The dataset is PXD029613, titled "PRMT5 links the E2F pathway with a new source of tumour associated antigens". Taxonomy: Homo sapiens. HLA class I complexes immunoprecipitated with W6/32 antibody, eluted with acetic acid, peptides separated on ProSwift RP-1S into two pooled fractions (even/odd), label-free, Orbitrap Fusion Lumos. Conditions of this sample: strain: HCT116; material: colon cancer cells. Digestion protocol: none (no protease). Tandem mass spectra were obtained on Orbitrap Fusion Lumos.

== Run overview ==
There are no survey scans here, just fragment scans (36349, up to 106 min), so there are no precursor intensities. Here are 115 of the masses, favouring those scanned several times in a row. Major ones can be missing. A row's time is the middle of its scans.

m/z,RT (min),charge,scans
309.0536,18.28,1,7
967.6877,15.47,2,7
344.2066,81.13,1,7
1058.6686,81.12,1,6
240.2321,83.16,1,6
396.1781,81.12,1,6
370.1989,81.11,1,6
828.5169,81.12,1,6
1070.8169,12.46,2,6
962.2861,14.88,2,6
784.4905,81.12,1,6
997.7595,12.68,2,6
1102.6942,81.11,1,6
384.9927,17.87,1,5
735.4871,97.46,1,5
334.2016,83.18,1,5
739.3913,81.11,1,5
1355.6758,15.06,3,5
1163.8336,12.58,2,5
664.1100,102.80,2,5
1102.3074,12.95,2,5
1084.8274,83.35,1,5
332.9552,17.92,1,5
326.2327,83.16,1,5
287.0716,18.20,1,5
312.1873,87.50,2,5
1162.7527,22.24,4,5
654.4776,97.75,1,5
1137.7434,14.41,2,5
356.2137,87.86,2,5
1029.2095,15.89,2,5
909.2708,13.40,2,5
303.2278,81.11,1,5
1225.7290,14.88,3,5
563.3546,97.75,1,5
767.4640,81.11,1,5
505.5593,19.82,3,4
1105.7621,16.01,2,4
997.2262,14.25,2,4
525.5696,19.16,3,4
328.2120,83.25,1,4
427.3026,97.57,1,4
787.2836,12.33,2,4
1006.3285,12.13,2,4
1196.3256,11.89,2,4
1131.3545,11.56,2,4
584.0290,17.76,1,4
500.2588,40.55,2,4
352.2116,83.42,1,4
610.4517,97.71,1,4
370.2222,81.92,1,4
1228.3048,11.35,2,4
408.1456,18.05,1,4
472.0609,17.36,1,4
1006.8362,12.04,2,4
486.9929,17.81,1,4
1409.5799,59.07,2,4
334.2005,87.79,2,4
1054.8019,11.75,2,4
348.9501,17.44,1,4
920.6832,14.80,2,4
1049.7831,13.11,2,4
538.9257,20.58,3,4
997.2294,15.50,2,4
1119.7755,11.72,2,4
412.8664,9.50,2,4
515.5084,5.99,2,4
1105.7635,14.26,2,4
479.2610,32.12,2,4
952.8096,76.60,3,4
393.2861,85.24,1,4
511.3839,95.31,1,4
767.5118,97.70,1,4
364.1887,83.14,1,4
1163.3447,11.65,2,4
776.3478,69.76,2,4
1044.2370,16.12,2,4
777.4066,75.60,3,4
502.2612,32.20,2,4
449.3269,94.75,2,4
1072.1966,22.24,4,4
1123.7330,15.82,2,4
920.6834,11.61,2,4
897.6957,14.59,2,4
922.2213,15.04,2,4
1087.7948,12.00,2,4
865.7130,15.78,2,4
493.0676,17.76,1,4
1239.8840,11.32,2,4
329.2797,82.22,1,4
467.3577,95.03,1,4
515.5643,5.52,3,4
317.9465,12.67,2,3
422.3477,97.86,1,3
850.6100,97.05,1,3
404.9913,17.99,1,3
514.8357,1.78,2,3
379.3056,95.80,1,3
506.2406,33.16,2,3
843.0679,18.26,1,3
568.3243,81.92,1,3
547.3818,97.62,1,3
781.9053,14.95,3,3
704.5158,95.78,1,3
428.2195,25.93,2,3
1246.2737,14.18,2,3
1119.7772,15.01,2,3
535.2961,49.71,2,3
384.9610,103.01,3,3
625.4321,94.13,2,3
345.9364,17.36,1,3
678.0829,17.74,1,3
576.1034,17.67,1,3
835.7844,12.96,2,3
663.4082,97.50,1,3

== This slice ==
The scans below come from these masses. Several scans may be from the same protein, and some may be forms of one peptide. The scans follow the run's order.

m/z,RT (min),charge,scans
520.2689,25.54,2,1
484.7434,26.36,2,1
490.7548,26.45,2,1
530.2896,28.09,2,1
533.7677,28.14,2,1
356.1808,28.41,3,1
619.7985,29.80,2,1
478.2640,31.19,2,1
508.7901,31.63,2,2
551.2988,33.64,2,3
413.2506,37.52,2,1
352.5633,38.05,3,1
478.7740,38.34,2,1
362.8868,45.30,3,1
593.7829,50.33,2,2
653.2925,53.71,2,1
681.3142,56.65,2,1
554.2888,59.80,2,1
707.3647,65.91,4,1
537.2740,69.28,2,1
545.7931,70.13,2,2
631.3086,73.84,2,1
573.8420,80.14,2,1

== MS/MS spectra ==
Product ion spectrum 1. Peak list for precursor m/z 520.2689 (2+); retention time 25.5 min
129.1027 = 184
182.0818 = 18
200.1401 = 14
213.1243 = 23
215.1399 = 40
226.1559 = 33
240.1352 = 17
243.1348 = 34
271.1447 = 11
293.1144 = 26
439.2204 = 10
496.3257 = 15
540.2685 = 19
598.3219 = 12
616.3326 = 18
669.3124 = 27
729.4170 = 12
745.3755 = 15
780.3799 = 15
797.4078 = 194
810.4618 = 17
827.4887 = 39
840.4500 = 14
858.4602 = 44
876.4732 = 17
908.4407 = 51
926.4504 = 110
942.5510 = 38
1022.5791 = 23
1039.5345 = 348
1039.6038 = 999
Annotated peaks:
182.0818	y1 +Y
439.2204	y3 +KE
540.2685	y4 +T
669.3124	y5 +E
797.4078	y6 +K
926.4504	y7 +E
243.1348	b2 +IE
729.4170	b6
858.4602	b7 +E
293.1144	y2-H2O
780.3799	y6-NH3
908.4407	y7-H2O
840.4500	b7-H2O
215.1399	a2
1039.5345	p
Sequences that fit:
1. IEKETKEY	0.98
Protein: Lanosterol 14-alpha demethylase (CYP51A1, Q16850)

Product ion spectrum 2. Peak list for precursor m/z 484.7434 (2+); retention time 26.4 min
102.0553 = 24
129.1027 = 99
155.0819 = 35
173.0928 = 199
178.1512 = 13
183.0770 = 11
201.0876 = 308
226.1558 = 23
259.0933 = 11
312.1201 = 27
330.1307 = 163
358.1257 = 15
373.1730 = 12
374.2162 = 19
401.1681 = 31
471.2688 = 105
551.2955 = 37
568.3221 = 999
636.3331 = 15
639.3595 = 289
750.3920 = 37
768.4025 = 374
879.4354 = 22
Annotated peaks:
173.0928	y2 +PG
568.3221	y6
639.3595	y7 +A
768.4025	y8 +E
201.0876	b2 +AE
330.1307	b3 +E
401.1681	b4 +A
155.0819	y2-H2O
551.2955	y6-NH3
750.3920	y8-H2O
879.4354	y9-H2O
183.0770	b2-H2O
312.1201	b3-H2O
373.1730	a4
259.0933	int. EE
102.0553	immonium E
Sequences that fit:
1. AEEAAPRAPG	0.60
2. AEAEAPRAPG	0.15

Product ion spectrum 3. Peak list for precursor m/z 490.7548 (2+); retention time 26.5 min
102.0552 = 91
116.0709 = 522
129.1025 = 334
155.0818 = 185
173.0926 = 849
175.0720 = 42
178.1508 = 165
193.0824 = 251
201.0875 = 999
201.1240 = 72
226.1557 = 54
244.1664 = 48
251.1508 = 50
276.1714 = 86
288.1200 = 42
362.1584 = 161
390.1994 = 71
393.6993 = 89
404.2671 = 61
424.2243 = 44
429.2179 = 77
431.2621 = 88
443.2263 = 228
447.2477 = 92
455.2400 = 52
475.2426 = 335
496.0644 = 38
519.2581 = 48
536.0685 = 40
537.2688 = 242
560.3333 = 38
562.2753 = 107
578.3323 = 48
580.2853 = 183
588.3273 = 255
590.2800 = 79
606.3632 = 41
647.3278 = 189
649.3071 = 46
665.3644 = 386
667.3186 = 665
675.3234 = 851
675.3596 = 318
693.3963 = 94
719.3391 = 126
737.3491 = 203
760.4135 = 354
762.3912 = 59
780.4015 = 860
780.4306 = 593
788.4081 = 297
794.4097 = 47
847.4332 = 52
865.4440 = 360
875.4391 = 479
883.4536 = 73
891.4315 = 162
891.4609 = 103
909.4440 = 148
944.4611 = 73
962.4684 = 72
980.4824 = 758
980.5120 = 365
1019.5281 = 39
Annotated peaks:
116.0709	y1 +P
244.1664	y2 +K
606.3632	y5 +SKF
693.3963	y6 +S
780.4306	y7 +S
455.2400	y8++ +E
201.0875	b2 +AE
288.1200	b3 +S
590.2800	b6 +SSK
737.3491	b7 +F
865.4440	b8 +K
226.1557	y2-H2O
891.4609	y8-H2O
719.3391	b7-H2O
847.4332	b8-H2O
424.2243	b8-H2O++
173.0926	a2
980.5120	p
390.1994	int. SSSK
404.2671	int. KFK
102.0552	immonium E
Sequences that fit:
1. AESSSKFKP	0.99
Protein: Zinc finger protein 638 (ZNF638, Q14966)
Probably mixed in: AEISHHISS, 2+, precursor 490.74. Ions: y2 193.0824, y4 443.2263, y5 580.2853, y6 667.3186, b6 675.3234, y7 780.4015, b7 788.4081, b8 875.4391, y8 909.4440

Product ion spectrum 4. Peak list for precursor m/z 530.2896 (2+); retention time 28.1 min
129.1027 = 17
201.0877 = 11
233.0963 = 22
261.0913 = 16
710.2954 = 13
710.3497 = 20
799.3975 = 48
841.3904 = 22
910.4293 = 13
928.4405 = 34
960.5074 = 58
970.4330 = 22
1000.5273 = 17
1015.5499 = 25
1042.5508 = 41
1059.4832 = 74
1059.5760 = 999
Annotated peaks:
1059.5760	p
Sequences that fit:
1. RMARTPQTV	0.60
Protein: Lanosterol 14-alpha demethylase (CYP51A1, Q16850), if the peptide is right
Probably mixed in: MESDKHLEA, 2+, precursor 530.24. Ions: b2 261.0913, y7 799.3975, b7 841.3904, y8 928.4405, b8 970.4330

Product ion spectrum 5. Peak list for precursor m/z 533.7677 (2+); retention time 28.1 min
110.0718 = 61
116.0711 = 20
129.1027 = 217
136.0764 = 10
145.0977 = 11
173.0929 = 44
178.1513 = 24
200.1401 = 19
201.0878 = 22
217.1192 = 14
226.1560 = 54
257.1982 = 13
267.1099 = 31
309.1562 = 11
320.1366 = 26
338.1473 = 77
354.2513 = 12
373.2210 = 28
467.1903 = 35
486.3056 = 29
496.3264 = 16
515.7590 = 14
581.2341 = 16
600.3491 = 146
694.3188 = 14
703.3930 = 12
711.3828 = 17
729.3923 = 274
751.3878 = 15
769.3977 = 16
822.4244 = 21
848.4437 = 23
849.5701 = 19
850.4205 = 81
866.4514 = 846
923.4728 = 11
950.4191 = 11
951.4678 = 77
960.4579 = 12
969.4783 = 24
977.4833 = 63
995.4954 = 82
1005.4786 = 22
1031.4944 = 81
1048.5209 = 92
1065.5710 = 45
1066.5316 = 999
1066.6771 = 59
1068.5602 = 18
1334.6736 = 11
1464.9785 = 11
Annotated peaks:
116.0711	y1 +P
217.1192	y2 +T
373.2210	y3 +R
486.3056	y4 +L
600.3491	y5 +N
729.3923	y6 +E
866.4514	y7 +H
995.4954	y8 +E
201.0878	b2 +AE
338.1473	b3 +H
467.1903	b4 +E
581.2341	b5 +N
694.3188	b6 +L
850.4205	b7 +R
951.4678	b8 +T
711.3828	y6-H2O
848.4437	y7-H2O
977.4833	y8-H2O
320.1366	b3-H2O
173.0929	a2
822.4244	a7
923.4728	a8
1066.5316	p
267.1099	int. EH
110.0718	immonium H
Sequences that fit:
1. AEHENLRTP	0.99
Protein: PH and SEC7 domain-containing protein 4 (PSD4, Q8NDX1)

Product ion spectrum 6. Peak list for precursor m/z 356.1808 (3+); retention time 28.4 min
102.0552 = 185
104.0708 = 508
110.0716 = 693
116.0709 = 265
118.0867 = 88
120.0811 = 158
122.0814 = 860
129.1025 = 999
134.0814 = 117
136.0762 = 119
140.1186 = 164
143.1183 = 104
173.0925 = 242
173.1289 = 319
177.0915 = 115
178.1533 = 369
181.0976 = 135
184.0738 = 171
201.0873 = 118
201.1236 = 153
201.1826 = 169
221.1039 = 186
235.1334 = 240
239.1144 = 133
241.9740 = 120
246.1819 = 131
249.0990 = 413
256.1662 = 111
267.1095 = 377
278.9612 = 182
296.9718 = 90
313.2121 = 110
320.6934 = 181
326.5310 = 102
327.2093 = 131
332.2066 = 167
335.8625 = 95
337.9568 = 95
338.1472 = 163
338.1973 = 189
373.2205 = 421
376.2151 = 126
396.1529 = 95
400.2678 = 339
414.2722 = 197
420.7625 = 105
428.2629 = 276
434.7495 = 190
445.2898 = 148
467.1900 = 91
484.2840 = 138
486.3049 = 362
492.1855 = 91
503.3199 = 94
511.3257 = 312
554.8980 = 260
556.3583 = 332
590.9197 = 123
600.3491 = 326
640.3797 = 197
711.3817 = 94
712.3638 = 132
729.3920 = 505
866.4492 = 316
The same neutral mass as scan 5, in a different charge state and at about the same time. Shared peaks include scan 5's b3, b4, y1, y3, y4, y5, y6 and y7.
Annotated peaks:
116.0709	y1 +P
373.2205	y3 +RT
486.3049	y4 +L
600.3491	y5 +N
729.3920	y6 +E
866.4492	y7 +H
201.0873	b2 +AE
338.1472	b3 +H
467.1900	b4 +E
711.3817	y6-H2O
712.3638	y6-NH3
173.0925	a2
396.1529	int. EHE
102.0552	immonium E
110.0716	immonium H
Sequences that fit:
1. AEHENLRTP	0.99
Protein: PH and SEC7 domain-containing protein 4 (PSD4, Q8NDX1)

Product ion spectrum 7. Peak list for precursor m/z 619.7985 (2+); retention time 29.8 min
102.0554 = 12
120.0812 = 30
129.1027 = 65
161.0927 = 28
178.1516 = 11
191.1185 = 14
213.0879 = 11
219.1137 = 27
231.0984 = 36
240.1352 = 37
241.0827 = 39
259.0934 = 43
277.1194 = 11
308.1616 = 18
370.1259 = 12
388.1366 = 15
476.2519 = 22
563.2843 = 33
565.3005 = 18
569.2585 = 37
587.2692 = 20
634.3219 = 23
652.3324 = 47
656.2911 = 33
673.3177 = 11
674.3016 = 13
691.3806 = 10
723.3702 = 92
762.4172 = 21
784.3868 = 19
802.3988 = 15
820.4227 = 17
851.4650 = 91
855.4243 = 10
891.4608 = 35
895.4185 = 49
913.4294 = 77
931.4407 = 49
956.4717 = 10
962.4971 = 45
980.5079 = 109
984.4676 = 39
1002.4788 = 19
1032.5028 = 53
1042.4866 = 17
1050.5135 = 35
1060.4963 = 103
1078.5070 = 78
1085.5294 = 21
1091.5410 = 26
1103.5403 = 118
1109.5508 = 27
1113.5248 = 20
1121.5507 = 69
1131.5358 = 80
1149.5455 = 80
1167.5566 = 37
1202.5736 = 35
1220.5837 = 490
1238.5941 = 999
Annotated peaks:
161.0927	y2 +AA
308.1616	y3 +F
565.3005	y5 +KE
652.3324	y6 +S
723.3702	y7 +A
851.4650	y8 +K
980.5079	y9 +E
1109.5508	y10 +E
259.0934	b2 +EE
388.1366	b3 +E
587.2692	b5 +KA
674.3016	b6 +S
802.3988	b7 +K
931.4407	b8 +E
1078.5070	b9 +F
1149.5455	b10 +A
634.3219	y6-H2O
962.4971	y9-H2O
1091.5410	y10-H2O
241.0827	b2-H2O
370.1259	b3-H2O
569.2585	b5-H2O
656.2911	b6-H2O
784.3868	b7-H2O
913.4294	b8-H2O
1060.4963	b9-H2O
1131.5358	b10-H2O
102.0554	a1
231.0984	a2
1050.5135	a9
1121.5507	a10
1238.5941	p
476.2519	int. KEFA
120.0812	immonium F
Sequences that fit:
1. EEEKASKEFAA	0.99
Protein: WW domain-binding protein 4 (WBP4, O75554)

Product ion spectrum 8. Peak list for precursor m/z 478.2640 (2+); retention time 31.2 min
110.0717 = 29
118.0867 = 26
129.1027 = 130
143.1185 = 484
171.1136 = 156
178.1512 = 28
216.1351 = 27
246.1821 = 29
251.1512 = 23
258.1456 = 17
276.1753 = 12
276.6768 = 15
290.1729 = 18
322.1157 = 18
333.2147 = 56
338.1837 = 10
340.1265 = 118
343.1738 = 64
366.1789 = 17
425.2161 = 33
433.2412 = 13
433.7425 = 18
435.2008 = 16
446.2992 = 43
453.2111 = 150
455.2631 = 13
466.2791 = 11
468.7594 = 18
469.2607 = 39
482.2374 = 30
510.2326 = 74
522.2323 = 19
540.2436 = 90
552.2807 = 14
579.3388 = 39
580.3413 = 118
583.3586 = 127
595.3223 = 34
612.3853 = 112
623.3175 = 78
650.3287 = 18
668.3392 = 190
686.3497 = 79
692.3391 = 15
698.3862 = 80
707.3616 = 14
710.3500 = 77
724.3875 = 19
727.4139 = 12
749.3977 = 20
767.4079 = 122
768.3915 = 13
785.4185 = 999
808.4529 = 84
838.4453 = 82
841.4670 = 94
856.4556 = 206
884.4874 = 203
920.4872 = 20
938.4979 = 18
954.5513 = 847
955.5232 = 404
Annotated peaks:
118.0867	y1 +V
246.1821	y2 +K
333.2147	y3 +S
446.2992	y4 +I
583.3586	y5 +H
698.3862	y6 +D
785.4185	y7 +S
884.4874	y8 +V
171.1136	b2 +AV
258.1456	b3 +S
510.2326	b5 +DH
623.3175	b6 +I
710.3500	b7 +S
838.4453	b8 +K
767.4079	y7-H2O
768.3915	y7-NH3
433.7425	y8-H2O++
692.3391	b7-H2O
143.1185	a2
482.2374	a5
595.3223	a6
469.2607	p-H2O++
955.5232	p
216.1351	int. SK
251.1512	int. HI
322.1157	int. SDH-H2O
338.1837	int. HIS
340.1265	int. SDH
366.1789	int. DHI
453.2111	int. SDHI
466.2791	int. HISK
110.0717	immonium H
Sequences that fit:
1. AVSDHISKV	0.99
Protein: Constitutive coactivator of peroxisome proliferator-activated receptor gamma (FAM120B, Q96EK7)

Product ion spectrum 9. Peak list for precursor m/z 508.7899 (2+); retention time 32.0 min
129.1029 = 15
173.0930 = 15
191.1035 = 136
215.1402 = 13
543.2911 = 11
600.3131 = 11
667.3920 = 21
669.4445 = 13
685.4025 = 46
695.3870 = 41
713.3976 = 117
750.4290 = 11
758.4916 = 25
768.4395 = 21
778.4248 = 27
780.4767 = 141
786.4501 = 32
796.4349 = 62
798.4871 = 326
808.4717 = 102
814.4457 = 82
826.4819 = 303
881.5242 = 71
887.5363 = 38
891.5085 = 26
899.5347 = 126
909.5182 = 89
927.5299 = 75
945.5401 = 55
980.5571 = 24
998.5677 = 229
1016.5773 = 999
Annotated peaks:
191.1035	y2 +TA
758.4916	y7
887.5363	y8 +E
543.2911	b4
600.3131	b5 +G
713.3976	b6 +L
826.4819	b7 +I
927.5299	b8 +T
173.0930	y2-H2O
695.3870	b6-H2O
808.4717	b7-H2O
909.5182	b8-H2O
685.4025	a6
798.4871	a7
899.5347	a8
1016.5773	p
Sequences that fit:
1. EERKGLITA	0.99
Protein: Polypeptide N-acetylgalactosaminyltransferase 6 (GALNT6, Q8NCL4)

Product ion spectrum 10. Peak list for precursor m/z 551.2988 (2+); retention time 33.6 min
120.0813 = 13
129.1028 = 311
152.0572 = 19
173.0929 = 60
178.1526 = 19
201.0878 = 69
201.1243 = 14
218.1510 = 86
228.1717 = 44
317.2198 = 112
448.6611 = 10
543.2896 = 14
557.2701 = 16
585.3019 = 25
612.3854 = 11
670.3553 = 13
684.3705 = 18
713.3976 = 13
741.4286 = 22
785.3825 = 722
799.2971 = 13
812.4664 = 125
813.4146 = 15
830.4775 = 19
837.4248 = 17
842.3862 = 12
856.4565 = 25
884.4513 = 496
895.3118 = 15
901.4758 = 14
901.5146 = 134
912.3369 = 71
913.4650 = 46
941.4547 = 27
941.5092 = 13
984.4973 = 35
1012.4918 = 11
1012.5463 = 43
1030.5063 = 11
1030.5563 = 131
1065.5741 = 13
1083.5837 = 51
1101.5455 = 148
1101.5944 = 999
Annotated peaks:
218.1510	y2 +KA
317.2198	y3 +V
830.4775	y7
901.5146	y8 +A
1030.5563	y9 +E
201.0878	b2 +AE
557.2701	b5 +AER
670.3553	b6 +L
785.3825	b7 +D
884.4513	b8 +V
1012.5463	b9 +K
201.1243	y2-NH3
812.4664	y7-H2O
173.0929	a2
856.4565	a8
1101.5944	p
228.1717	int. VK
Sequences that fit:
1. AEAERLDVKA	0.99
Protein: Eukaryotic translation initiation factor 5 (EIF5, P55010)

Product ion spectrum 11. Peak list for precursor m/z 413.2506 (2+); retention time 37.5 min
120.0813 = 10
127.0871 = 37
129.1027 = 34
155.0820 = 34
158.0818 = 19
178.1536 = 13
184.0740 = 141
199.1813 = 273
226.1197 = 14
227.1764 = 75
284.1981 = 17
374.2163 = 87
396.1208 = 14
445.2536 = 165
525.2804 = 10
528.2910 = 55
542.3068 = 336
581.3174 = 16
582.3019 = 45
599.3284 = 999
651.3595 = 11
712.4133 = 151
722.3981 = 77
Annotated peaks:
374.2163	y4
445.2536	y5 +A
542.3068	y6 +P
599.3284	y7 +G
712.4133	y8 +L
227.1764	b2 +LL
284.1981	b3 +G
525.2804	y6-NH3
582.3019	y7-NH3
199.1813	a2
127.0871	int. GP-CO
155.0820	int. GP
226.1197	int. GPA
Sequences that fit:
1. LLGPAGARA	0.99
Protein: Proprotein convertase subtilisin/kexin type 9 (PCSK9, Q8NBP7)

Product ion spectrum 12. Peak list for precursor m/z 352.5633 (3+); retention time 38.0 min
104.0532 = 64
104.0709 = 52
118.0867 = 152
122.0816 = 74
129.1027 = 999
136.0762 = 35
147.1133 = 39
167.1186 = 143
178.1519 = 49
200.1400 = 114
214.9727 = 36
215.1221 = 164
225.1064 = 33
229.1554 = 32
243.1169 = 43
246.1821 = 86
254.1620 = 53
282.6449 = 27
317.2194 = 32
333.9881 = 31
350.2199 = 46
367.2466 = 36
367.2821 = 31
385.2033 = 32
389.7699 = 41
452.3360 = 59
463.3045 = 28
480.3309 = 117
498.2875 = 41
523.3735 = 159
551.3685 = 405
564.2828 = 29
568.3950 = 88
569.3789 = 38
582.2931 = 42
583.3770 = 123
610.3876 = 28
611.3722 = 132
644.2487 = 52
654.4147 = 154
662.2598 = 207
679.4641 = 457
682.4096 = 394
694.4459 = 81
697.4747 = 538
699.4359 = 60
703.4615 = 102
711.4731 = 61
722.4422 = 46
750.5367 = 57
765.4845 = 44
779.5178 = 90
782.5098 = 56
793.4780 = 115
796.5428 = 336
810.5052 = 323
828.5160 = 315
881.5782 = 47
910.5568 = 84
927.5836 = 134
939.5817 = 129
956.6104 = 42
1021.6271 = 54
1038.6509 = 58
Annotated peaks:
118.0867	y1 +V
246.1821	y2 +K
317.2194	y3 +A
796.5428	y7
927.5836	y8 +M
810.5052	b7
229.1554	y2-NH3
779.5178	y7-NH3
910.5568	y8-NH3
243.1169	b2-NH3
722.4422	b6-NH3
793.4780	b7-NH3
782.5098	a7
104.0532	immonium M
Sequences that fit:
1. KMPRLIAKV	0.98
Protein: Eukaryotic translation initiation factor 5 (EIF5, P55010)

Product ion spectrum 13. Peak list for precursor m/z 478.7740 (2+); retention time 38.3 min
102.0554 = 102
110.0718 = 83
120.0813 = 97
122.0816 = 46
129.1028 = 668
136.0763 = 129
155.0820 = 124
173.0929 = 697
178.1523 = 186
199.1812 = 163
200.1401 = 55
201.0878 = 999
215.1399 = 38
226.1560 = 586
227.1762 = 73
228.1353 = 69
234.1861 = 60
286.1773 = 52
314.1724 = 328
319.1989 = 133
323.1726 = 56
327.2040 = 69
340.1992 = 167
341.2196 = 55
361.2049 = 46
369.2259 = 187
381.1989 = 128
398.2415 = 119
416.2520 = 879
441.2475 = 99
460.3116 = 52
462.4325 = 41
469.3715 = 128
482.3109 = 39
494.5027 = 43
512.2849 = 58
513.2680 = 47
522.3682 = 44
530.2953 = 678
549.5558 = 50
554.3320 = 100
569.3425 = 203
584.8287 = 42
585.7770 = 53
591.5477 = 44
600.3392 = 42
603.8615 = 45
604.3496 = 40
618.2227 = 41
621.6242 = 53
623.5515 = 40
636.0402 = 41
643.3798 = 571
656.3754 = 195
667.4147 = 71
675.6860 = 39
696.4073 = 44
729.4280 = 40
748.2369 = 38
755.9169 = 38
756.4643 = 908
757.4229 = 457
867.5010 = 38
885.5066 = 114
Annotated peaks:
319.1989	y3 +KTA
416.2520	y4 +P
530.2953	y5 +N
643.3798	y6 +I
756.4643	y7 +I
885.5066	y8 +E
201.0878	b2 +AE
314.1724	b3 +I
867.5010	b8
398.2415	y4-H2O
512.2849	y5-H2O
513.2680	y5-NH3
173.0929	a2
286.1773	a3
199.1812	int. II-CO
200.1401	int. IN-CO
226.1560	int. PK
227.1762	int. II
228.1353	int. IN
327.2040	int. PKT
340.1992	int. NPK
341.2196	int. IIN
441.2475	int. NPKT
102.0554	immonium E
Sequences that fit:
1. AEIINPKTA	0.99
Protein: Zinc finger protein 638 (ZNF638, Q14966)

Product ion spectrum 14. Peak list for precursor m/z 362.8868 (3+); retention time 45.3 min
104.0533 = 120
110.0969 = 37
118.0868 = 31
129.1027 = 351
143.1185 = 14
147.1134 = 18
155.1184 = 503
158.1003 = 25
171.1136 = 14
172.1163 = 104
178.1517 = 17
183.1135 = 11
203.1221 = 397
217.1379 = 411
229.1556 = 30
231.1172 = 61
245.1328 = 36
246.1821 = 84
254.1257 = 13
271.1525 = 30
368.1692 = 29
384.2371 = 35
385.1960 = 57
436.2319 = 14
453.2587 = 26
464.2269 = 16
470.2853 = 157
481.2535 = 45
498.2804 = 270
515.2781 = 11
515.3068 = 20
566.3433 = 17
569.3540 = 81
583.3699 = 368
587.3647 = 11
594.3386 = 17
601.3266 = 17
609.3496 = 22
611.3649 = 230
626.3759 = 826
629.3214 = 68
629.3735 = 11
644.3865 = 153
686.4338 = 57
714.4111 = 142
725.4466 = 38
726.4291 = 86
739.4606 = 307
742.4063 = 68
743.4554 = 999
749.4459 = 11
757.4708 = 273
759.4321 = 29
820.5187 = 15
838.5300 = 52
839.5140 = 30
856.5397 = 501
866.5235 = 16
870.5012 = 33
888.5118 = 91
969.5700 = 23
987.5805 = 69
Annotated peaks:
118.0868	y1 +V
246.1821	y2 +K
686.4338	y6
743.4554	y7 +G
856.5397	y8 +L
987.5805	y9 +M
231.1172	b2 +VM
969.5700	b9
229.1556	y2-NH3
726.4291	y7-NH3
839.5140	y8-NH3
203.1221	a2
271.1525	int. GGR
384.2371	int. RNI
385.1960	int. GGRN
104.0533	immonium M
Sequences that fit:
1. VMLGGRNIKV	0.99
Protein: Poly(U)-binding-splicing factor PUF60 (PUF60, Q9UHX1)

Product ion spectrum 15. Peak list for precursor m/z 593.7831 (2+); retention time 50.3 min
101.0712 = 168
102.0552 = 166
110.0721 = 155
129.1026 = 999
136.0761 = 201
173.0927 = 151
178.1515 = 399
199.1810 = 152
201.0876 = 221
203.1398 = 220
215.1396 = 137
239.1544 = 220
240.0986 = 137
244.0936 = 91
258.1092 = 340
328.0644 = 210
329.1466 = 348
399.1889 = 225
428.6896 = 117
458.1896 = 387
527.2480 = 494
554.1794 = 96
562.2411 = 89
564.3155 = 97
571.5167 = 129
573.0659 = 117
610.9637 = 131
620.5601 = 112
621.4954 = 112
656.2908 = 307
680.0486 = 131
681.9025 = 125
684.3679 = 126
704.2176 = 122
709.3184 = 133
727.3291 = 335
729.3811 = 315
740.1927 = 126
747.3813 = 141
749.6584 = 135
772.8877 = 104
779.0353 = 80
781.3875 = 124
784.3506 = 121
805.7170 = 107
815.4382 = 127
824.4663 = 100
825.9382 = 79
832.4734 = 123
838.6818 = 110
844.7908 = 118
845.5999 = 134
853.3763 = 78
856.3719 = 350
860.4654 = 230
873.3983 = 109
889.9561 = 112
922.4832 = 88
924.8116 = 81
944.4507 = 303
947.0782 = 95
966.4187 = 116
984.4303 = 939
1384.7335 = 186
Annotated peaks:
203.1398	y2 +LA
729.3811	y7
201.0876	b2 +AE
329.1466	b3 +Q
458.1896	b4 +E
656.2908	b6 +PT
727.3291	b7 +A
856.3719	b8 +E
984.4303	b9 +Q
709.3184	b7-H2O
966.4187	b9-H2O
173.0927	a2
399.1889	int. EPTA
527.2480	int. PTAEQ
101.0712	immonium Q
102.0552	immonium E
Sequences that fit:
1. AEQEPTAEQLA	0.99
Protein: Rho GDP-dissociation inhibitor 1 (ARHGDIA, P52565)

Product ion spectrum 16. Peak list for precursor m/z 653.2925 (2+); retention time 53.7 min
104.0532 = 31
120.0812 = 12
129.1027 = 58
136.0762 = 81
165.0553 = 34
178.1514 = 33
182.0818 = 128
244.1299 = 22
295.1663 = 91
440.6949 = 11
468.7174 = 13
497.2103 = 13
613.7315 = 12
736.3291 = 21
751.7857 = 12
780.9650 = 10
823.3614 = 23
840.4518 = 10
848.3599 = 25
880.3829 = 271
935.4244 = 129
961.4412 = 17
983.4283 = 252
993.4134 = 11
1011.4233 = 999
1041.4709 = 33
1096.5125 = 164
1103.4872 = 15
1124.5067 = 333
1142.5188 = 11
Annotated peaks:
182.0818	y1 +Y
295.1663	y2 +L
1041.4709	y9
1142.5188	y10 +T
736.3291	b6
823.3614	b7 +S
880.3829	b8 +G
440.6949	b8++
1011.4233	b9 +M
1124.5067	b10 +L
993.4134	b9-H2O
497.2103	b9-H2O++
983.4283	a9
1096.5125	a10
104.0532	immonium M
136.0762	immonium Y
Sequences that fit:
1. YTERDASGMLY	0.99
Protein: Serine/threonine-protein kinase DCLK1 (DCLK1, O15075)

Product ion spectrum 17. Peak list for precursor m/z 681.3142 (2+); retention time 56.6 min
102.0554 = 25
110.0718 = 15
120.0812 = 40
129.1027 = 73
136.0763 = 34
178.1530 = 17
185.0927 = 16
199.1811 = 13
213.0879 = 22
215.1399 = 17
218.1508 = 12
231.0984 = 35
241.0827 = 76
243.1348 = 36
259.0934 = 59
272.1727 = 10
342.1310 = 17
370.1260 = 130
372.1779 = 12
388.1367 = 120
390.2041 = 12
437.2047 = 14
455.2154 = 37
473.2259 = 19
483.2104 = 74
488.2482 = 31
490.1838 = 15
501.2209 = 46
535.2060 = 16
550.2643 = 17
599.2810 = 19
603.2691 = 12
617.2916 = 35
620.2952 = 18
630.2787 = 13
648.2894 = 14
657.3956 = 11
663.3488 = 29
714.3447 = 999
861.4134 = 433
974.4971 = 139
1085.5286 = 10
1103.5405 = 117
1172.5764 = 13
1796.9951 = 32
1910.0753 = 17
Annotated peaks:
272.1727	y2 +RP
488.2482	y4 +SE
617.2916	y5 +E
714.3447	y6 +P
861.4134	y7 +F
974.4971	y8 +L
1103.5405	y9 +E
259.0934	b2 +EE
388.1367	b3 +E
501.2209	b4 +L
648.2894	b5 +F
599.2810	y5-H2O
1085.5286	y9-H2O
241.0827	b2-H2O
370.1260	b3-H2O
483.2104	b4-H2O
630.2787	b5-H2O
102.0554	a1
231.0984	a2
473.2259	a4
620.2952	a5
215.1399	int. EL-CO
243.1348	int. EL
372.1779	int. EEL
390.2041	int. ELF
120.0812	immonium F
Sequences that fit:
1. EEELFPESERP	0.99
Protein: Poly(U)-binding-splicing factor PUF60 (PUF60, Q9UHX1)

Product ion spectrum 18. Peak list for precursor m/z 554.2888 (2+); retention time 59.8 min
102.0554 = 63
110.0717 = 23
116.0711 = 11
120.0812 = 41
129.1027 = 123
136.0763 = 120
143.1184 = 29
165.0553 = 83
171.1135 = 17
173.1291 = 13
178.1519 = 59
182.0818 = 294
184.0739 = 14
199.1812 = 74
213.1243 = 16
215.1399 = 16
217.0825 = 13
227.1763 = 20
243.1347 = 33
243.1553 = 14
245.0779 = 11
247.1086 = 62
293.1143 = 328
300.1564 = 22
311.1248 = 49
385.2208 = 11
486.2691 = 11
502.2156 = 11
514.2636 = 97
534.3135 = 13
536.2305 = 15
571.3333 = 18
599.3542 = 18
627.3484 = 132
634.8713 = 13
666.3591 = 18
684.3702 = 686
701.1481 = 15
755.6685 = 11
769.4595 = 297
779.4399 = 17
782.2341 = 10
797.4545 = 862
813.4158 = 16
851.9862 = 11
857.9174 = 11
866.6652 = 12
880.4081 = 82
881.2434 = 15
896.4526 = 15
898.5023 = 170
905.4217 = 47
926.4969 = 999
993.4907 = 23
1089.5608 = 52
Annotated peaks:
182.0818	y1 +Y
311.1248	y2 +E
385.2208	b3 +REV
514.2636	b4 +E
627.3484	b5 +L
684.3702	b6 +G
797.4545	b7 +L
926.4969	b8 +E
293.1143	y2-H2O
666.3591	b6-H2O
779.4399	b7-H2O
486.2691	a4
599.3542	a5
769.4595	a7
898.5023	a8
143.1184	int. LG-CO
171.1135	int. LG
215.1399	int. EL-CO
243.1347	int. EL
300.1564	int. ELG
102.0554	immonium E
136.0763	immonium Y
Sequences that fit:
1. REVELGLEY	0.98
Protein: Protein chibby homolog 1 (CBY1, Q9Y3M2)

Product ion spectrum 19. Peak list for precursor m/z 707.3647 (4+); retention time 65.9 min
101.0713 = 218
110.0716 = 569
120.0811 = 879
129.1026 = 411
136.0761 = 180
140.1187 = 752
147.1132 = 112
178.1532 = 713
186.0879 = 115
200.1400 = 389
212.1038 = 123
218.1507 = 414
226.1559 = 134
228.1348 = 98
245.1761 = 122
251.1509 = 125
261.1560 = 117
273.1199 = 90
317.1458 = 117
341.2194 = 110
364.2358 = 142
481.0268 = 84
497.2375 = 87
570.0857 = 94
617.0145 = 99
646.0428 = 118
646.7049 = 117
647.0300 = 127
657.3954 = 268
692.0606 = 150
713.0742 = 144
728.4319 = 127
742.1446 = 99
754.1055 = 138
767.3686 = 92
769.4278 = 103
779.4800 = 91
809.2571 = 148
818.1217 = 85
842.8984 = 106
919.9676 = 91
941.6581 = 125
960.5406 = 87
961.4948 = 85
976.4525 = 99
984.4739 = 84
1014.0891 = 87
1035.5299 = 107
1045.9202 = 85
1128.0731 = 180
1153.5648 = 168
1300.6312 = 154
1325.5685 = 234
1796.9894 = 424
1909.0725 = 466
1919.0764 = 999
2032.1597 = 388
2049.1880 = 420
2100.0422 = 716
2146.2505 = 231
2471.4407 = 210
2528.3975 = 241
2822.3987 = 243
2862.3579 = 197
Annotated peaks: no ion series assigned
Sequences that fit: not identified

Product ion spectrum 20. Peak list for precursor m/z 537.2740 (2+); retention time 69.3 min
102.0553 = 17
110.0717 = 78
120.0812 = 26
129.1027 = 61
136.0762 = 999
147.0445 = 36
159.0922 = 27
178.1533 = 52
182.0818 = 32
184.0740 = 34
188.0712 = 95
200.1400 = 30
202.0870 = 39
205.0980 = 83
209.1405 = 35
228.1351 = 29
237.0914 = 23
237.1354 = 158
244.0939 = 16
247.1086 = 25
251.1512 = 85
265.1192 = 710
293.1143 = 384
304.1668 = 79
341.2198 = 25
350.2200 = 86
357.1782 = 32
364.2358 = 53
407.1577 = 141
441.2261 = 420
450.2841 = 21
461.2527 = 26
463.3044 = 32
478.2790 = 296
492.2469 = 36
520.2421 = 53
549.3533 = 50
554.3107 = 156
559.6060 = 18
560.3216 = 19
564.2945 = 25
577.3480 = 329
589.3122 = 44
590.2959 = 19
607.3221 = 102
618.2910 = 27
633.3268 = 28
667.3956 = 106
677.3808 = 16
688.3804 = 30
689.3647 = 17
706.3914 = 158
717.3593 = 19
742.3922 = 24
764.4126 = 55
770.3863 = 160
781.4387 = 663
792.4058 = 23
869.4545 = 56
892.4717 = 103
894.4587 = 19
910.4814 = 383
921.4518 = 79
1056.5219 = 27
Annotated peaks:
205.0980	y1 +W
304.1668	y2 +V
441.2261	y3 +H
554.3107	y4 +I
667.3956	y5 +L
781.4387	y6 +N
910.4814	y7 +E
293.1143	b2 +YE
407.1577	b3 +N
520.2421	b4 +L
633.3268	b5 +I
770.3863	b6 +H
869.4545	b7 +V
764.4126	y6-NH3
892.4717	y7-H2O
265.1192	a2
492.2469	a4
742.3922	a6
200.1400	int. NL-CO
209.1405	int. HV-CO
228.1351	int. NL
237.1354	int. HV
244.0939	int. EN
251.1512	int. IH
341.2198	int. NLI
350.2200	int. IHV
357.1782	int. ENL
364.2358	int. LIH
463.3044	int. LIHV
478.2790	int. NLIH
102.0553	immonium E
110.0717	immonium H
136.0762	immonium Y
159.0922	immonium W
Sequences that fit:
1. YENLIHVW	0.99
Protein: E3 ubiquitin-protein ligase TRAF7 (TRAF7, Q6Q0C0)

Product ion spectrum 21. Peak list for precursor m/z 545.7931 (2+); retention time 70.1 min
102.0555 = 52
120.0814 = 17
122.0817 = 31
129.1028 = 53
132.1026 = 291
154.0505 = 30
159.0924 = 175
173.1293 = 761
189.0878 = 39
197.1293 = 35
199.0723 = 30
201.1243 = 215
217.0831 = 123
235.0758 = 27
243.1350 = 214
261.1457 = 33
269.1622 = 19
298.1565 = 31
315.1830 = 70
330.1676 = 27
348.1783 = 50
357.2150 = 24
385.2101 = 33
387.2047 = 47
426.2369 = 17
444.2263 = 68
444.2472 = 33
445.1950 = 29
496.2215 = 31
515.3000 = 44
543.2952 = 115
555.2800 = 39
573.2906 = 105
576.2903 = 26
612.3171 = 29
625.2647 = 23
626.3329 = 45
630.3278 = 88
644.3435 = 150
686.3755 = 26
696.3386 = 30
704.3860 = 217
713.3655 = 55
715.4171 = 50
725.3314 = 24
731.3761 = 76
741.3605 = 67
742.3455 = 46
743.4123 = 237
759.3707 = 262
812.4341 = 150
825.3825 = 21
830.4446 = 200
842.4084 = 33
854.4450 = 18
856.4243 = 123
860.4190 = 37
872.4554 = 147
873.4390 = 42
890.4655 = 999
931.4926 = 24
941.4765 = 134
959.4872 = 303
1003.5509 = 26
Annotated peaks:
132.1026	y1 +L
261.1457	y2 +E
348.1783	y3 +S
576.2903	y5 +EV
704.3860	y6 +K
890.4655	y7 +W
1003.5509	y8 +L
201.1243	b2 +SL
387.2047	b3 +W
515.3000	b4 +K
644.3435	b5 +E
743.4123	b6 +V
830.4446	b7 +S
959.4872	b8 +E
243.1350	y2-H2O
330.1676	y3-H2O
686.3755	y6-H2O
872.4554	y7-H2O
873.4390	y7-NH3
626.3329	b5-H2O
812.4341	b7-H2O
941.4765	b8-H2O
173.1293	a2
715.4171	a6
931.4926	a8
189.0878	int. SE-CO
199.0723	int. SE-H2O
217.0831	int. SE
315.1830	int. WK
357.2150	int. KEV
444.2263	int. WKE
444.2472	int. KEVS
445.1950	int. EVSE
543.2952	int. WKEV
102.0555	immonium E
159.0924	immonium W
Sequences that fit:
1. SLWKEVSEL	0.99
Protein: Heat shock factor protein 2 (HSF2, Q03933)

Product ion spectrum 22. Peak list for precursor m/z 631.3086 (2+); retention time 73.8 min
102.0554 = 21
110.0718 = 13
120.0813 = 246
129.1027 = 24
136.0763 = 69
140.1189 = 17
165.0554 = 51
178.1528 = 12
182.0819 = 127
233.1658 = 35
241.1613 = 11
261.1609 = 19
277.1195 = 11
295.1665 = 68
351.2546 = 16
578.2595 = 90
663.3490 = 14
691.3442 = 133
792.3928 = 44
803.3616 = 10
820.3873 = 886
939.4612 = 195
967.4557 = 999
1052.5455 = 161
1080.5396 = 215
Annotated peaks:
182.0819	y1 +Y
295.1665	y2 +I
578.2595	b4
691.3442	b5 +I
820.3873	b6 +E
967.4557	b7 +F
1080.5396	b8 +I
803.3616	b6-NH3
663.3490	a5
792.3928	a6
939.4612	a7
1052.5455	a8
233.1658	int. FI-CO
261.1609	int. FI
277.1195	int. EF
102.0554	immonium E
120.0813	immonium F
136.0763	immonium Y
Sequences that fit:
1. REYEIEFIY	0.99
Protein: Protein O-GlcNAcase (OGA, O60502)

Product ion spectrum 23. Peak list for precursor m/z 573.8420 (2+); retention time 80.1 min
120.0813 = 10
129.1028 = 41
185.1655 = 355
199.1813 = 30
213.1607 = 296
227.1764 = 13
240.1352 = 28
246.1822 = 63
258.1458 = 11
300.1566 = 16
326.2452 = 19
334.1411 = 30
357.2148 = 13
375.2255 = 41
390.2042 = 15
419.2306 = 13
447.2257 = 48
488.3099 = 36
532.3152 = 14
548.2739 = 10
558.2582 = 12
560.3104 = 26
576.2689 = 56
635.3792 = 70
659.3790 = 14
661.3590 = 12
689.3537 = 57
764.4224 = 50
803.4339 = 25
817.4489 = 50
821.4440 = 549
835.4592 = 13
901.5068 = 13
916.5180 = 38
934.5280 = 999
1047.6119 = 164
Annotated peaks:
246.1822	y2 +KV
375.2255	y3 +E
488.3099	y4 +L
635.3792	y5 +F
764.4224	y6 +E
821.4440	y7 +G
934.5280	y8 +I
1047.6119	y9 +L
213.1607	b2 +VL
326.2452	b3 +I
659.3790	b6 +GEF
901.5068	b8 +LE
357.2148	y3-H2O
803.4339	y7-H2O
916.5180	y8-H2O
185.1655	a2
199.1813	int. LI-CO
227.1764	int. LI
240.1352	int. EK-H2O
258.1458	int. EK
300.1566	int. IGE
334.1411	int. GEF
390.2042	int. EFL
447.2257	int. IGEF
120.0813	immonium F
Sequences that fit:
1. VLIGEFLEKV	0.99
Protein: mRNA cap guanine-N(7) methyltransferase (RNMT, O43148)

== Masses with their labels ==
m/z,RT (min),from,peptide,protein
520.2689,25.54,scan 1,IEKETKEY,CYP51A1
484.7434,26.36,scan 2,AEEAAPRAPG (uncertain),-
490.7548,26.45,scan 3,AESSSKFKP,ZNF638
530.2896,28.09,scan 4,RMARTPQTV (uncertain),"CYP51A1, if the peptide is right"
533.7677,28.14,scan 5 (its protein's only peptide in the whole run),AEHENLRTP,PSD4 (rests on one peptide)
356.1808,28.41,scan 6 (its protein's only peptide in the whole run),AEHENLRTP,PSD4 (rests on one peptide)
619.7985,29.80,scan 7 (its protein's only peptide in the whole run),EEEKASKEFAA,WBP4 (rests on one peptide)
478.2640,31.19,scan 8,AVSDHISKV,FAM120B
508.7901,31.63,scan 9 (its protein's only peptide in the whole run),EERKGLITA,GALNT6 (rests on one peptide)
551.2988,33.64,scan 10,AEAERLDVKA,EIF5
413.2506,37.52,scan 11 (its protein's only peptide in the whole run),LLGPAGARA,PCSK9 (rests on one peptide)
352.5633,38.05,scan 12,KMPRLIAKV,EIF5
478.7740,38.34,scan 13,AEIINPKTA,ZNF638
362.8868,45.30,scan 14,VMLGGRNIKV,PUF60
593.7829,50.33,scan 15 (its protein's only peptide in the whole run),AEQEPTAEQLA,ARHGDIA (rests on one peptide)
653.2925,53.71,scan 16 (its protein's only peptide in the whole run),YTERDASGMLY,DCLK1 (rests on one peptide)
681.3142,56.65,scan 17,EEELFPESERP,PUF60
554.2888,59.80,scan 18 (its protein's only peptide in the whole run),REVELGLEY,CBY1 (rests on one peptide)
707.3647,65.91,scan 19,unlabelled,-
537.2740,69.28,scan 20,YENLIHVW,TRAF7
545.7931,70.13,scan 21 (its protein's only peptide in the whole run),SLWKEVSEL,HSF2 (rests on one peptide)
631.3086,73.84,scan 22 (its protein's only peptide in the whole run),REYEIEFIY,OGA (rests on one peptide)
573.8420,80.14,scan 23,VLIGEFLEKV,RNMT

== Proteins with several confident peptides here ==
- Scans 3 and 13: 2 peptides of Zinc finger protein 638 (ZNF638, Q14966). These scans cover residues 1214-1222 and 1450-1458 of its 1978 residues.
- Scans 10 and 12: 2 peptides of Eukaryotic translation initiation factor 5 (EIF5, P55010). These scans cover residues 17-25 and 265-274 of its 431 residues.
- Scans 14 and 17: 2 peptides of Poly(U)-binding-splicing factor PUF60 (PUF60, Q9UHX1). These scans cover residues 193-202 and 421-431 of its 559 residues.